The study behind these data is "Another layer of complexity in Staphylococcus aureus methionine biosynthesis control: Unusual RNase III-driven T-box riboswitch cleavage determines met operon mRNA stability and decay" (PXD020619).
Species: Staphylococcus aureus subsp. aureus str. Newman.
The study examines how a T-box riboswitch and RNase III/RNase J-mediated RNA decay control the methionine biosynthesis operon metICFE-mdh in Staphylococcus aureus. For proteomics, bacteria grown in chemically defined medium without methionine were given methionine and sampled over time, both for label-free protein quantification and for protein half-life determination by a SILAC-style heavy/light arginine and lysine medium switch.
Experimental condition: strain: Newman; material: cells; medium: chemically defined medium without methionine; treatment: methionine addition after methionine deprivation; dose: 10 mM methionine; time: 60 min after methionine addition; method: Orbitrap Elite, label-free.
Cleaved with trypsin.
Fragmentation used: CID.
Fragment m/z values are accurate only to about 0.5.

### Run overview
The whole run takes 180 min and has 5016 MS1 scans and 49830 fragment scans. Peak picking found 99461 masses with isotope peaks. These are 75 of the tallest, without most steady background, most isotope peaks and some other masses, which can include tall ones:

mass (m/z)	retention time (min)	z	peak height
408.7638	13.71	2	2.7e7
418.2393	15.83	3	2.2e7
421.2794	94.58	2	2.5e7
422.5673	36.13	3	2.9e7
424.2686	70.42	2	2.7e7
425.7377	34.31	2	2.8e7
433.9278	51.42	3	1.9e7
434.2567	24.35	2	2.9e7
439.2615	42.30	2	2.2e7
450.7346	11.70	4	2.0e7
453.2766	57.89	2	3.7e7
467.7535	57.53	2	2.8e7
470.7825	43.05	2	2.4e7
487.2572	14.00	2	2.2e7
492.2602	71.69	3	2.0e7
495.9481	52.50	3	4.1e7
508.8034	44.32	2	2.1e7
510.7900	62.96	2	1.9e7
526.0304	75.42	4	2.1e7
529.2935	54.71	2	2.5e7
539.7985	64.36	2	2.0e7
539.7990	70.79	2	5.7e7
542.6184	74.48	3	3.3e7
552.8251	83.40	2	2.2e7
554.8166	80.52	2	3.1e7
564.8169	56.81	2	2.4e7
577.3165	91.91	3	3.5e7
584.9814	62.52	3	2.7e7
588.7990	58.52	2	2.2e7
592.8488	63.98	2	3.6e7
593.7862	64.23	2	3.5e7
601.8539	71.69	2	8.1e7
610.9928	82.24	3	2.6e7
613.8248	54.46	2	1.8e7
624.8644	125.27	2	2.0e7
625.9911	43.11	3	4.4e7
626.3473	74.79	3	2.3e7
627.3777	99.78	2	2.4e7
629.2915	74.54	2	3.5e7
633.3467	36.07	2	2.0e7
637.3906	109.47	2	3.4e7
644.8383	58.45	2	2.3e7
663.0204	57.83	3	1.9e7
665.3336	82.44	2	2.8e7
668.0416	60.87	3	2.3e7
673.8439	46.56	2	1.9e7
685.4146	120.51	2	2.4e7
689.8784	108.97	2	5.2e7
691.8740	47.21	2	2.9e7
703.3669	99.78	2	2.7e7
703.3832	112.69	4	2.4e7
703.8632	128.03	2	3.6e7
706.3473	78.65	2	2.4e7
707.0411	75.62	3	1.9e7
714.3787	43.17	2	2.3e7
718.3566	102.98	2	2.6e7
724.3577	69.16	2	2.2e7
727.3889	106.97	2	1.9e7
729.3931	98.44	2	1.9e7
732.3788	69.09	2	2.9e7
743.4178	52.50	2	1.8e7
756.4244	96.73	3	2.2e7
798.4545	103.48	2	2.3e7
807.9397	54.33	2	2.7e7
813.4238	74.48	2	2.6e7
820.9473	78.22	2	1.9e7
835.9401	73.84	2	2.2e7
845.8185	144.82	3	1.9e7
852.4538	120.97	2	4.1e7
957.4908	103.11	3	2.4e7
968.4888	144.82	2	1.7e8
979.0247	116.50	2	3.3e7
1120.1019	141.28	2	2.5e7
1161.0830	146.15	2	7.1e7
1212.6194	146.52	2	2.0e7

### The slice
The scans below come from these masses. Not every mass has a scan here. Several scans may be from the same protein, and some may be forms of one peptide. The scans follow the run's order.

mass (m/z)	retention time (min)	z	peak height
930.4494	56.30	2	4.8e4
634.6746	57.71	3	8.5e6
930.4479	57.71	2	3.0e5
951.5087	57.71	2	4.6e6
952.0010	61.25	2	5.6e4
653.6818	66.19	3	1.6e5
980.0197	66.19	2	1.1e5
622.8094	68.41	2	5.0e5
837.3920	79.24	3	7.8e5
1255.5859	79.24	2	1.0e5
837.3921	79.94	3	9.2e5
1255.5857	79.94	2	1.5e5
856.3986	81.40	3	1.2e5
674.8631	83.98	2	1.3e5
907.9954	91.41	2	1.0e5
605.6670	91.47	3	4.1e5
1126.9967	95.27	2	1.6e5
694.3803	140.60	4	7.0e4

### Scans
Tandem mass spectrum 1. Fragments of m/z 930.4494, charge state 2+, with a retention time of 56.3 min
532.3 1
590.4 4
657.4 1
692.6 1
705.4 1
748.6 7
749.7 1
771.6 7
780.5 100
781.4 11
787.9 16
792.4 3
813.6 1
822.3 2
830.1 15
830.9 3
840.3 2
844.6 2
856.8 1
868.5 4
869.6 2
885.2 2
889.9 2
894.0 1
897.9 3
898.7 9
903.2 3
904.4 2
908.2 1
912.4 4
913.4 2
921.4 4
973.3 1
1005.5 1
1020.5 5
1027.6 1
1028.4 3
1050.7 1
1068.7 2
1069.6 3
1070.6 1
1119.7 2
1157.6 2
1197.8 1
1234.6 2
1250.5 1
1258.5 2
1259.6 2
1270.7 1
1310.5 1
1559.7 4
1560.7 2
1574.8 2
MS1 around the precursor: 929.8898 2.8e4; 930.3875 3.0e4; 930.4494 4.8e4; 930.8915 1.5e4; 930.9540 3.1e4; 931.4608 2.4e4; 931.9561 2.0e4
Assignments: nothing assigned
Matches: no peptide assigned

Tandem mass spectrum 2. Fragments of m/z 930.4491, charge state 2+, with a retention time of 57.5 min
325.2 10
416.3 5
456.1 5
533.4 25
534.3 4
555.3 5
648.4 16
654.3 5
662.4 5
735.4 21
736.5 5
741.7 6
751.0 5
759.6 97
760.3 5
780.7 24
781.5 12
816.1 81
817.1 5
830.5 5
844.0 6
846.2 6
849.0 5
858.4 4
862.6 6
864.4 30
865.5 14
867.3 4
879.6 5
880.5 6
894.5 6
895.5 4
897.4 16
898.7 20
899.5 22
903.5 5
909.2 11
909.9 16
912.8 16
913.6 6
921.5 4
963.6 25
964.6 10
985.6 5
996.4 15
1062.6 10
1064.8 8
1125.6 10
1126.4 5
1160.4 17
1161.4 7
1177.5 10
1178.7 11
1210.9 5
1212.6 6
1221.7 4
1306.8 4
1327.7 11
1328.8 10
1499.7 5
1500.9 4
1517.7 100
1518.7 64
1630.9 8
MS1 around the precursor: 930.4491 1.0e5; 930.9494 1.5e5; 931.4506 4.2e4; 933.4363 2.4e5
Assignments:
325.2: b3-H2O
533.4: y5
534.3: y5 isotope
648.4: y6
735.4: y7
736.5: y7 isotope
759.6: y14(2+)
816.1: y15(2+)
864.4: y8
865.5: y8 isotope
879.6: b8-H2O
880.5: b8-NH3
897.4: b8
921.5: prec-H2O(2+)
963.6: y9
964.6: y9 isotope
996.4: b9
1062.6: y10
1125.6: b10
1126.4: b10 isotope
1177.5: y11
1212.6: b11
1306.8: y12
1327.7: b12
1328.8: b12 isotope
1499.7: y14-H2O
1500.9: y14-H2O isotope
1517.7: y14
1518.7: y14 isotope
1630.9: y15
Matches:
  (+57.02)-ATLPNEDVVESDPSTTK (tentative)
Source protein: Small ribosomal subunit protein bS1 (rpsA, Q99U14), if the peptide is right

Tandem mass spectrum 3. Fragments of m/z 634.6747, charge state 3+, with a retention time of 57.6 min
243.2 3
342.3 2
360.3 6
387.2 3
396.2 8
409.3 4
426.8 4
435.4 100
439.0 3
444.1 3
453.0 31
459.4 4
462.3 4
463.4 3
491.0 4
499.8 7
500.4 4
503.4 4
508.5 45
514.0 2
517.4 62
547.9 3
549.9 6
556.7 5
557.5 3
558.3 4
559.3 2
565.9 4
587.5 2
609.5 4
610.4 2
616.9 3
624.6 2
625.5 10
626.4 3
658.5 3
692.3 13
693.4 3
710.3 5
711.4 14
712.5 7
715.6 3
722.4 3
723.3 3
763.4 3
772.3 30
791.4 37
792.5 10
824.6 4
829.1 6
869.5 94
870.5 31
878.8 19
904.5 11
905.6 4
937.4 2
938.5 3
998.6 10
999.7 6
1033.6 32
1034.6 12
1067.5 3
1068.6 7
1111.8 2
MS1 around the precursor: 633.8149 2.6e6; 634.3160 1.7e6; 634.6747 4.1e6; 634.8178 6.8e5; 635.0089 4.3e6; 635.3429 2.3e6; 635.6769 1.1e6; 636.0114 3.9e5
Assignments:
342.3: y3-H2O
360.3: y3
396.2: b8(2+)
409.3: b4
435.4: y8(2+)
453.0: b9(2+)
459.4: y4
499.8: y9(2+)
508.5: b10-H2O(2+)
517.4: b10(2+)
565.9: b11(2+)
587.5: y5
658.5: b13(2+)
692.3: b7
693.4: b7 isotope
715.6: y6
722.4: b14(2+)
772.3: b15(2+) or y7
791.4: b8
792.5: b8 isotope
829.1: b16(2+)
869.5: y8
870.5: y8 isotope
878.8: b17(2+)
904.5: b9
905.6: b9 isotope
998.6: y9
999.7: y9 isotope
1033.6: b10
1034.6: b10 isotope
1111.8: y10
Matches:
  HIGTPGEVLEPGQQVNVK (firm)
Source protein: Small ribosomal subunit protein bS1 (rpsA, Q99U14)

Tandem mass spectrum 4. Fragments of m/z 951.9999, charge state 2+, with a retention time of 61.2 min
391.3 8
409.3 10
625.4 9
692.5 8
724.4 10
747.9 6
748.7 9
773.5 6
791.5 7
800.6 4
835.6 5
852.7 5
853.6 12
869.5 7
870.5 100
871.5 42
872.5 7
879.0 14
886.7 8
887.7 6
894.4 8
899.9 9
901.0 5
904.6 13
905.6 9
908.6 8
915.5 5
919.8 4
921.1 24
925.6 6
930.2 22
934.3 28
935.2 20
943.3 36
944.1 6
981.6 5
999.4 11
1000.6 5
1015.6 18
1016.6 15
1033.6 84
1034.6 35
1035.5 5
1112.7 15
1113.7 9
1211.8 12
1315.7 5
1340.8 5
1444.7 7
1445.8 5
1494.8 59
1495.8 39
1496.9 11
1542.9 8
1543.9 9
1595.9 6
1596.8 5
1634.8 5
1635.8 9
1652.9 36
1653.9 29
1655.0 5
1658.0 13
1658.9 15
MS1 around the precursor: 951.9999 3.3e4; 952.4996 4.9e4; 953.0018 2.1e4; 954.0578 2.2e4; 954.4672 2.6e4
Compared with scan 3, the neutral mass is about 0.98 Da heavier. Recurring here: scan 3's b4, b7, b8, b9, b10 and b17(2+).
Assignments:
391.3: b4-H2O
409.3: b4
692.5: b7
747.9: y14(2+)
791.5: b8
870.5: y8
871.5: y8 isotope
879.0: b17(2+)
886.7: b9-H2O
904.6: b9
905.6: b9 isotope
943.3: prec-H2O(2+)
981.6: y9-H2O
999.4: y9
1000.6: y9 isotope
1015.6: b10-H2O
1033.6: b10
1034.6: b10 isotope
1112.7: y10
1113.7: y10 isotope
1211.8: y11
1315.7: b13
1340.8: y12
1444.7: b14
1445.8: b14 isotope
1494.8: y14
1495.8: y14 isotope
1543.9: b15
1595.9: y15
1596.8: y15 isotope
1634.8: y16-H2O
1635.8: y16-NH3
1652.9: y16
1653.9: y16 isotope
1658.0: b16
1658.9: b16 isotope
Matches:
  HIGTPGEVLEPGQQ(+0.98)VNVK (tentative)
  HIGTPGEVLEPGQQVN(+0.98)VK (speculative)
  HIGTPGEVLEPGQ(+0.98)QVNVK (speculative)
Same sequence; the site is what is uncertain.
Source protein: Small ribosomal subunit protein bS1 (rpsA, Q99U14)

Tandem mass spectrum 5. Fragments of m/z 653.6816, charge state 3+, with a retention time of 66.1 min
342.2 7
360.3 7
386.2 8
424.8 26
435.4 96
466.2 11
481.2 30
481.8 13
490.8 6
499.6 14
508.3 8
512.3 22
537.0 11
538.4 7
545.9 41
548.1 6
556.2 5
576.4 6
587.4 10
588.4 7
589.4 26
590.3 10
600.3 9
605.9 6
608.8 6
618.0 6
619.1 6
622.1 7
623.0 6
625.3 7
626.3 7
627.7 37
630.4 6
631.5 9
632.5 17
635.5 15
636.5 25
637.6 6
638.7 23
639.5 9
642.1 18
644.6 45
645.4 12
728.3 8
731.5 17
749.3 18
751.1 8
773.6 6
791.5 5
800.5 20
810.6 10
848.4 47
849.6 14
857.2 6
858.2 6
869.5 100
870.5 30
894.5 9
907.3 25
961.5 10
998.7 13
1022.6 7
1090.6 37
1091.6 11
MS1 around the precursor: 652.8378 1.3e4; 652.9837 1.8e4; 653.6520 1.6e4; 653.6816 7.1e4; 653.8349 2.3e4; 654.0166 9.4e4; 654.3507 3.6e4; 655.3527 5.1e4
Relative to scan 3, this peptide measures about 57.02 Da heavier. The peaks in common include scan 3's y3, y5, y8 and y8(2+). Shifted by that mass, divided by the ion's charge: scan 3's b4 to 466.2, b7 to 749.3, b8 to 848.4, b8(2+) to 424.8, b9 to 961.5.
Assignments:
342.2: y3-H2O
360.3: y3
424.8: b8(2+)
435.4: y8(2+)
466.2: b4
481.2: b9(2+)
490.8: y9-H2O(2+)
537.0: b10-H2O(2+)
545.9: b10(2+)
556.2: y10(2+)
587.4: y5
605.9: y11(2+)
749.3: b7
751.1: b14(2+)
791.5: b15-H2O(2+)
800.5: b15(2+)
848.4: b8
849.6: b8 isotope
869.5: y8
870.5: y8 isotope
907.3: b17(2+)
961.5: b9
1090.6: b10
1091.6: b10 isotope
Matches:
  (+57.02)-HIGTPGEVLEPGQQVNVK (tentative)
  H(+57.02)IGTPGEVLEPGQQVNVK (speculative)
Same sequence; the site is what is uncertain.
Source protein: Small ribosomal subunit protein bS1 (rpsA, Q99U14), if the peptide is right

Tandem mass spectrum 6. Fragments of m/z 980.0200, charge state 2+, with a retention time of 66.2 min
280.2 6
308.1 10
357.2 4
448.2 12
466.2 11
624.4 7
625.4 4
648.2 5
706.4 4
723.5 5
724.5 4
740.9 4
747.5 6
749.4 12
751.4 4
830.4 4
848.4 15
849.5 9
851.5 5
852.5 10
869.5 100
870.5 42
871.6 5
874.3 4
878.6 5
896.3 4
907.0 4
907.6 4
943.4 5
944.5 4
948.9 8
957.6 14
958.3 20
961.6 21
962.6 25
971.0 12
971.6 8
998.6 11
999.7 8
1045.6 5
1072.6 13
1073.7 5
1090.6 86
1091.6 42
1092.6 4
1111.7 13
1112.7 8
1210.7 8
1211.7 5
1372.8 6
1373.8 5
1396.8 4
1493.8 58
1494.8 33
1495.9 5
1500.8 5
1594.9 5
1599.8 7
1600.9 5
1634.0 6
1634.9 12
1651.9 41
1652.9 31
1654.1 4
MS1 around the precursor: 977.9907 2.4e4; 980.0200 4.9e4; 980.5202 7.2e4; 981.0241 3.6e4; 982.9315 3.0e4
Assignments:
280.2: a2
308.1: b2
448.2: b4-H2O
466.2: b4
747.5: y14(2+)
749.4: b7
830.4: b8-H2O
848.4: b8
849.5: b8 isotope
851.5: y8-H2O
852.5: y8-NH3
869.5: y8
870.5: y8 isotope
907.0: b17(2+)
961.6: b9
971.0: prec-H2O(2+)
998.6: y9
999.7: y9 isotope
1072.6: b10-H2O
1073.7: b10-H2O isotope
1090.6: b10
1091.6: b10 isotope
1111.7: y10
1112.7: y10 isotope
1210.7: y11
1211.7: y11 isotope
1372.8: b13
1373.8: b13 isotope
1396.8: y13
1493.8: y14
1494.8: y14 isotope
1500.8: b14
1594.9: y15
1599.8: b15
1600.9: b15 isotope
1634.0: y16-H2O
1634.9: y16-NH3
1651.9: y16
1652.9: y16 isotope
Matches:
  (+57.02)-HIGTPGEVLEPGQQVNVK (tentative)
  H(+57.02)IGTPGEVLEPGQQVNVK (speculative)
Same sequence; the site is what is uncertain.
Source protein: Small ribosomal subunit protein bS1 (rpsA, Q99U14), if the peptide is right

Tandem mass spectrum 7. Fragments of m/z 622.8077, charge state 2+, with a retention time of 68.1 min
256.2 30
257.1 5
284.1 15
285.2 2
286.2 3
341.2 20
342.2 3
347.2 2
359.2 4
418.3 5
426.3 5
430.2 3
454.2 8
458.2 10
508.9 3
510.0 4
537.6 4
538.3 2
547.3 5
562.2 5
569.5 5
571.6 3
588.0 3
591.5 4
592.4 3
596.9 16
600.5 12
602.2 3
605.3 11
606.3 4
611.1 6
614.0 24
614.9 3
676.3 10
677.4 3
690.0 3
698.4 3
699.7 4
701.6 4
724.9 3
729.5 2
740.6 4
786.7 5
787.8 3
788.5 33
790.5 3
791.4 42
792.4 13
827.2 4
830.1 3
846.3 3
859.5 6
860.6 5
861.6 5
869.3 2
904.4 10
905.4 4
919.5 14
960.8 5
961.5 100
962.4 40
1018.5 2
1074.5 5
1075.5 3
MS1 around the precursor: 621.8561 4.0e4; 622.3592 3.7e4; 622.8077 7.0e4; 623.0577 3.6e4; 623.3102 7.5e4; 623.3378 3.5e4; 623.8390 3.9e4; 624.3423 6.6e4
Assignments:
256.2: a2
284.1: b2
286.2: y2-H2O
341.2: b3
418.3: y3
426.3: a4
454.2: b4
547.3: y4
569.5: b5
614.0: prec-H2O(2+)
676.3: y5
677.4: y5 isotope
698.4: b6
791.4: y6
792.4: y6 isotope
904.4: y7
905.4: y7 isotope
961.5: y8
962.4: y8 isotope
1074.5: y9
1075.5: y9 isotope
Matches:
  (+57.02)-ILGIDEENER (good)
Source protein: Small ribosomal subunit protein bS1 (rpsA, Q99U14)

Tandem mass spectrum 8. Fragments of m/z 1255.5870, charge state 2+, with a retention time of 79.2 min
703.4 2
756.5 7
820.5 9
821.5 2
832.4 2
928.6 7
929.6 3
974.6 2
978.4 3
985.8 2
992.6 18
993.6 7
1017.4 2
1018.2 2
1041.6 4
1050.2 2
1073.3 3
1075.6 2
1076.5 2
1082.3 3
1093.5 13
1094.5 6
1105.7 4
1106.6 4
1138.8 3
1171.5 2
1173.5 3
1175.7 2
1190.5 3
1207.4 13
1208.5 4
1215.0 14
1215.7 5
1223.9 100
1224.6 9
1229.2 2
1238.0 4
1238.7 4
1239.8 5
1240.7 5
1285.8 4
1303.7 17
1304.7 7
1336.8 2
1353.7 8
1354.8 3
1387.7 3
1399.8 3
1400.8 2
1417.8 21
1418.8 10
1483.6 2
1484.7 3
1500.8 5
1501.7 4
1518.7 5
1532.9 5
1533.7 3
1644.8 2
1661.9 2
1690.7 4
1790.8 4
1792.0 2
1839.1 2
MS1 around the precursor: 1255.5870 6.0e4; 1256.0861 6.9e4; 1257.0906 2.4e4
Assignments:
703.4: b6-NH3
820.5: y7
832.4: b7-NH3
974.6: y9-H2O
978.4: b8
992.6: y9
993.6: y9 isotope
1075.6: b9-H2O
1076.5: b9-NH3
1093.5: b9
1094.5: b9 isotope
1105.7: y10
1190.5: b10-NH3
1207.4: b10
1208.5: b10 isotope
1285.8: y12-H2O
1303.7: y12
1387.7: b12-H2O
1399.8: y13-H2O
1417.8: y13
1418.8: y13 isotope
1500.8: b13-H2O
1518.7: b13
1532.9: y14
1533.7: y14 isotope
1644.8: y15-NH3
1661.9: y15
1690.7: b15
1790.8: y16
1792.0: y16 isotope
Matches:
  AYLENEEEDNPTIGDM(+15.99)IGDKLK (firm)
Source protein: Small ribosomal subunit protein bS1 (rpsA, Q99U14)

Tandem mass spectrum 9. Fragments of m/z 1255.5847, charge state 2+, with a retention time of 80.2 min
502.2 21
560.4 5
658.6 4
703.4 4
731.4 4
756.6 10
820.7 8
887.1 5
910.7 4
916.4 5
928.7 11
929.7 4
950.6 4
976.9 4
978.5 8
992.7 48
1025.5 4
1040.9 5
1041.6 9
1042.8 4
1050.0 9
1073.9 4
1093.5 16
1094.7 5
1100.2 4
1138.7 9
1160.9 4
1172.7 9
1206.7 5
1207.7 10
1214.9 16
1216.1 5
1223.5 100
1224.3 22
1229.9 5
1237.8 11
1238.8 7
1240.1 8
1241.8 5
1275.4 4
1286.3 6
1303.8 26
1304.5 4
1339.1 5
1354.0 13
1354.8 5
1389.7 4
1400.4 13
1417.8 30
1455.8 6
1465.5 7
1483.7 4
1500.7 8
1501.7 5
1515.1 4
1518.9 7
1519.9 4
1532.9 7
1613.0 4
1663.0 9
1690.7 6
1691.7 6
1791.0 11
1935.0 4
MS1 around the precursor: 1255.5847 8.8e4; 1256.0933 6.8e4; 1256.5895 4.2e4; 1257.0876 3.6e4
Same precursor as scan 8. Shared peaks include scan 8's b10, b15, y7, y9, y12, y13, y14 and y16.
Assignments:
560.4: y5
703.4: b6-NH3
820.7: y7
887.1: y16-H2O(2+)
950.6: a8
978.5: b8
992.7: y9
1093.5: b9
1094.7: b9 isotope
1138.7: y20(2+)
1206.7: y11
1207.7: b10
1303.8: y12
1417.8: y13
1500.7: b13-H2O
1532.9: y14
1690.7: b15
1691.7: b15 isotope
1791.0: y16
Matches:
  AYLENEEEDNPTIGDM(+15.99)IGDKLK (good)
Source protein: Small ribosomal subunit protein bS1 (rpsA, Q99U14)

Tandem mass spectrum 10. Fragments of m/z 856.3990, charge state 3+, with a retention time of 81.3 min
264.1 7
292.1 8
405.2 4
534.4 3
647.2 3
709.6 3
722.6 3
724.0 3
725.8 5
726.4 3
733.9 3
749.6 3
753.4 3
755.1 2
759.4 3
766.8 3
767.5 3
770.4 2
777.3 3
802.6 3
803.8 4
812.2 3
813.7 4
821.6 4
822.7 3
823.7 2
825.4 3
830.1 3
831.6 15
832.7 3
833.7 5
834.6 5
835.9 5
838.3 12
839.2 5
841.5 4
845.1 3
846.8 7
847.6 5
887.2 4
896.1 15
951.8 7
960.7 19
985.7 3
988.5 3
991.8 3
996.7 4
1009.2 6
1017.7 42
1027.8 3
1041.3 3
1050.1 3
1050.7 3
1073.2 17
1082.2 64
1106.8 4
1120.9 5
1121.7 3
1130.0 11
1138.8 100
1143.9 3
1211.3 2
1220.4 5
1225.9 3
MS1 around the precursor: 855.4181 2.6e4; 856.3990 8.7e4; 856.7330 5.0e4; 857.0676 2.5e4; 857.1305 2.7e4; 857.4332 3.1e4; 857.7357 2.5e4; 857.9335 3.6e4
Assignments:
264.1: a2
292.1: b2
405.2: b3
534.4: b4
709.6: y13(2+)
777.3: b6
831.6: y15(2+)
896.1: y16(2+)
960.7: y17(2+)
1017.7: y18(2+)
1073.2: y19-H2O(2+)
1082.2: y19(2+)
1138.8: y20(2+)
Matches:
  (+57.02)-AYLENEEEDNPTIGDM(+15.99)IGDKLK (speculative)
Source protein: Small ribosomal subunit protein bS1 (rpsA, Q99U14), if the peptide is right

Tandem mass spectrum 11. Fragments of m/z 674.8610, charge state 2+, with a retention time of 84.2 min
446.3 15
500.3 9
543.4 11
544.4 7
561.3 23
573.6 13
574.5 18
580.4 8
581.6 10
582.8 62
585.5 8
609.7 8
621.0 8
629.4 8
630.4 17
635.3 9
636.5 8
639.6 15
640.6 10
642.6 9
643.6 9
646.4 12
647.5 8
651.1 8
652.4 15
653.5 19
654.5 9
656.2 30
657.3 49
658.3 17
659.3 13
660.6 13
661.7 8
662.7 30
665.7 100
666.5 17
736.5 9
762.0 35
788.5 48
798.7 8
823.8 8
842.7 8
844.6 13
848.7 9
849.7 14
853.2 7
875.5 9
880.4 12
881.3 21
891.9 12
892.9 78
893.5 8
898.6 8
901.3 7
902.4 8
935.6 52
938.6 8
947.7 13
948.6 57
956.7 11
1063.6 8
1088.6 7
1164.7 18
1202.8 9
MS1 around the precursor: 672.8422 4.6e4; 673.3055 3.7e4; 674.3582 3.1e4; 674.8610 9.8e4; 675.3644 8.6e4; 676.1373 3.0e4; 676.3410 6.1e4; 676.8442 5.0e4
Assignments:
446.3: y4
543.4: b5-H2O or y5-H2O
561.3: y5 or b5
582.8: y10(2+)
639.6: y11(2+)
646.4: a6
665.7: prec-H2O(2+)
788.5: y7
875.5: a8
935.6: y8
1063.6: y9
1164.7: y10
1202.8: b11
Matches:
  AITQFINDDALK (firm)
Source protein: Uncharacterized protein (NWMN_0559, A0A0H3KEQ6)

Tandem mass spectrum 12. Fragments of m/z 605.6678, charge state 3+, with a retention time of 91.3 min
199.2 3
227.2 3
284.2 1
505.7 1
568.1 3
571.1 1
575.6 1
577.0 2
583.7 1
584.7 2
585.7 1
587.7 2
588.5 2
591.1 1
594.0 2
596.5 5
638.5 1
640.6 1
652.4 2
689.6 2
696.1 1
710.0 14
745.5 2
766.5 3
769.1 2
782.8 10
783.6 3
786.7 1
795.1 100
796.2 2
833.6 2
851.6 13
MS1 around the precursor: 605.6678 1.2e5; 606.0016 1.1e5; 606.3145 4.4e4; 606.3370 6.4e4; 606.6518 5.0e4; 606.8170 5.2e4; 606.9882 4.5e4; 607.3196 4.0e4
Assignments:
227.2: b2
568.1: y15(3+)
587.7: y10(2+)
652.4: y11(2+)
710.0: y12(2+)
766.5: y13(2+)
795.1: y14(2+)
851.6: y15(2+)
Matches:
  ILGIDEENERVSLSIK (good)
Source protein: Small ribosomal subunit protein bS1 (rpsA, Q99U14)

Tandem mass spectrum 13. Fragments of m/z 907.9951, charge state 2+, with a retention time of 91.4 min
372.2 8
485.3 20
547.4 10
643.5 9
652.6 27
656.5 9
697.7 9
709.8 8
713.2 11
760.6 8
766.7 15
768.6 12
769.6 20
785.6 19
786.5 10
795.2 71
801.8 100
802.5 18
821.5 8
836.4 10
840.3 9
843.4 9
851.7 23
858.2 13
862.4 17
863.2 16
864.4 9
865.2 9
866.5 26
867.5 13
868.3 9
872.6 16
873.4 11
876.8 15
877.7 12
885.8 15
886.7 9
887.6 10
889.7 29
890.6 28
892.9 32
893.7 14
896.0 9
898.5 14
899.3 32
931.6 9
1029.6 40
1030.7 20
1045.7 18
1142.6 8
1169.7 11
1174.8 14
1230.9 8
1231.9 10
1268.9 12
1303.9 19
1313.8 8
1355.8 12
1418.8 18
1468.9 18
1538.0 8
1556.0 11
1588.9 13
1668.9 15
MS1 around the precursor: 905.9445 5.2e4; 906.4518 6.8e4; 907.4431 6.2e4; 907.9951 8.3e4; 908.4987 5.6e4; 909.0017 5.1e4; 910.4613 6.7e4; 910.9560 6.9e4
Same neutral mass as scan 12, in a different charge state and at about the same time. The peaks in common include scan 12's y11(2+), y12(2+), y13(2+), y14(2+) and y15(2+).
Assignments:
547.4: y5
652.6: y11(2+)
709.8: y12(2+)
766.7: y13(2+)
785.6: y7-NH3
786.5: y7-NH3 isotope
795.2: y14(2+)
851.7: y15(2+)
866.5: b8-H2O
899.3: prec-H2O(2+)
931.6: y8
1045.7: y9
1169.7: b10
1174.8: y10
1303.9: y11
1355.8: b12
1418.8: y12
1468.9: b13
1538.0: b14-H2O
1556.0: b14
1588.9: y14
1668.9: b15
Matches:
  ILGIDEENERVSLSIK (firm)
Source protein: Small ribosomal subunit protein bS1 (rpsA, Q99U14)

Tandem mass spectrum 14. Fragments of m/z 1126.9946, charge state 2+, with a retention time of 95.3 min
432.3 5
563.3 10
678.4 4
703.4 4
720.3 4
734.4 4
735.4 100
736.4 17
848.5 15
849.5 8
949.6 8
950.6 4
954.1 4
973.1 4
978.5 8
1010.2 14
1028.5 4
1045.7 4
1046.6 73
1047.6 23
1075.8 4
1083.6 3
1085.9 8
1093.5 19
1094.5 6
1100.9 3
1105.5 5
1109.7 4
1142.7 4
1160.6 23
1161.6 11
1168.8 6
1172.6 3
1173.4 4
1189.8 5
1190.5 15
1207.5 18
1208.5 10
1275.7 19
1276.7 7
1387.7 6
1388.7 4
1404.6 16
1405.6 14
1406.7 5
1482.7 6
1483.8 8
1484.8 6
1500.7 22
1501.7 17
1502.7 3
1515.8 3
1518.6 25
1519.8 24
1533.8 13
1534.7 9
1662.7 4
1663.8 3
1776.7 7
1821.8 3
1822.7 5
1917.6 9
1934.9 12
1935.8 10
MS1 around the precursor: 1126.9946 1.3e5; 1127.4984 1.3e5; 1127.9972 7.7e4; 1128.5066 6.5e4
Against scan 9, this peptide measures about 257.18 Da lighter. Shared peaks include scan 9's b8, b9 and b10. Moved by the same mass: that scan's y7 to 563.3 (y5 here), y9 to 735.4 (y7 here), y11 to 949.6 (y9 here), y12 to 1046.6 (y10 here), y13 to 1160.6 (y11 here).
Assignments:
432.3: y4
563.3: y5
678.4: y6
703.4: b6-NH3
720.3: b6
735.4: y7
736.4: y7 isotope
848.5: y8
949.6: y9
978.5: b8
1010.2: y18(2+)
1028.5: y10-H2O
1046.6: y10
1047.6: y10 isotope
1093.5: b9
1094.5: b9 isotope
1142.7: y11-H2O
1160.6: y11
1161.6: y11 isotope
1190.5: b10-NH3
1207.5: b10
1208.5: b10 isotope
1275.7: y12
1276.7: y12 isotope
1404.6: y13
1500.7: b13-H2O
1515.8: y14-H2O
1518.6: b13
1519.8: b13 isotope
1533.8: y14
1534.7: y14 isotope
1776.7: y16
1821.8: b16
1934.9: b17
1935.8: b17 isotope
Matches:
  AYLENEEEDNPTIGDMIGDK (firm)
Source protein: Small ribosomal subunit protein bS1 (rpsA, Q99U14)

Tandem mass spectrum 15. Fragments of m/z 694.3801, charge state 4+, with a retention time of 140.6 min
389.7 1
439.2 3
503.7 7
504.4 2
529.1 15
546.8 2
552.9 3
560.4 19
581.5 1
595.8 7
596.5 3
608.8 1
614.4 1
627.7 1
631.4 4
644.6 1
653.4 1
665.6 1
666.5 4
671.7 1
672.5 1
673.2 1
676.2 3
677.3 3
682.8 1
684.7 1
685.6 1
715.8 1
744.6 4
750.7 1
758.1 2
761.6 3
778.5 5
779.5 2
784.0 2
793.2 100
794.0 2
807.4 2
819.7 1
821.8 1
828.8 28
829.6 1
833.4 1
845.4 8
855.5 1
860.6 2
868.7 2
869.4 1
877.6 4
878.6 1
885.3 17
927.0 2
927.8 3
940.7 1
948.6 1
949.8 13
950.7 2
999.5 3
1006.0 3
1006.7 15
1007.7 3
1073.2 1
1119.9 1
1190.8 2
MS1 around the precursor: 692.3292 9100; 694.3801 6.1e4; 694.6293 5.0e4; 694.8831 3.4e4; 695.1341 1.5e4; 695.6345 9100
Assignments:
529.1: y15(3+)
552.9: y16(3+)
560.4: b5
631.4: b6
744.6: y14(2+)
778.5: b7
779.5: b7 isotope
784.0: y15-H2O(2+)
793.2: y15(2+)
828.8: y16(2+)
845.4: y24(3+)
877.6: b8
878.6: b8 isotope
885.3: y17(2+)
949.8: y18(2+)
1006.7: b9
1007.7: b9 isotope
Matches:
  (+57.02)-LANFGAFVEIAPGVQGLVHISEIAHK (good)
Source protein: Small ribosomal subunit protein bS1 (rpsA, Q99U14)

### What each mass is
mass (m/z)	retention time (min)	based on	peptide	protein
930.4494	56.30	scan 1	unlabelled	-
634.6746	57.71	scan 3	HIGTPGEVLEPGQQVNVK	rpsA
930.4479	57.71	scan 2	(+57.02)-ATLPNEDVVESDPSTTK (uncertain)	rpsA, if the peptide is right
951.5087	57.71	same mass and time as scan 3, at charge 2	HIGTPGEVLEPGQQVNVK	rpsA
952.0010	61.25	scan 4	HIGTPGEVLEPGQQ(+0.98)VNVK (site uncertain)	rpsA
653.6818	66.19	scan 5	(+57.02)-HIGTPGEVLEPGQQVNVK (uncertain)	rpsA, if the peptide is right
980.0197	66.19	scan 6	(+57.02)-HIGTPGEVLEPGQQVNVK (only a guess)	rpsA, if the peptide is right
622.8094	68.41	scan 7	(+57.02)-ILGIDEENER	rpsA
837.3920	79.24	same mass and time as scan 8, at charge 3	AYLENEEEDNPTIGDM(+15.99)IGDKLK	rpsA
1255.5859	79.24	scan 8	AYLENEEEDNPTIGDM(+15.99)IGDKLK	rpsA
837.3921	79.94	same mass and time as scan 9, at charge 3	AYLENEEEDNPTIGDM(+15.99)IGDKLK	rpsA
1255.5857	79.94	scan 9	AYLENEEEDNPTIGDM(+15.99)IGDKLK	rpsA
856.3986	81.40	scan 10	(+57.02)-AYLENEEEDNPTIGDM(+15.99)IGDKLK (only a guess)	rpsA, if the peptide is right
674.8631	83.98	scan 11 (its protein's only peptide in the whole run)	AITQFINDDALK	Uncharacterized protein (A0A0H3KEQ6) (rests on one peptide)
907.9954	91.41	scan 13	ILGIDEENERVSLSIK	rpsA
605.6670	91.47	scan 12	ILGIDEENERVSLSIK	rpsA
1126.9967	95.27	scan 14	AYLENEEEDNPTIGDMIGDK	rpsA
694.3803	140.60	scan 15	(+57.02)-LANFGAFVEIAPGVQGLVHISEIAHK	rpsA

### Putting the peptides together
- Scans 3, 4, 7, 8, 9, 12, 13, 14 and 15: 6 peptides of Small ribosomal subunit protein bS1 (rpsA, Q99U14). These scans cover residues 289-348 and 366-387 of its 391 residues. Scans 2, 5, 6 and 10 may belong here too.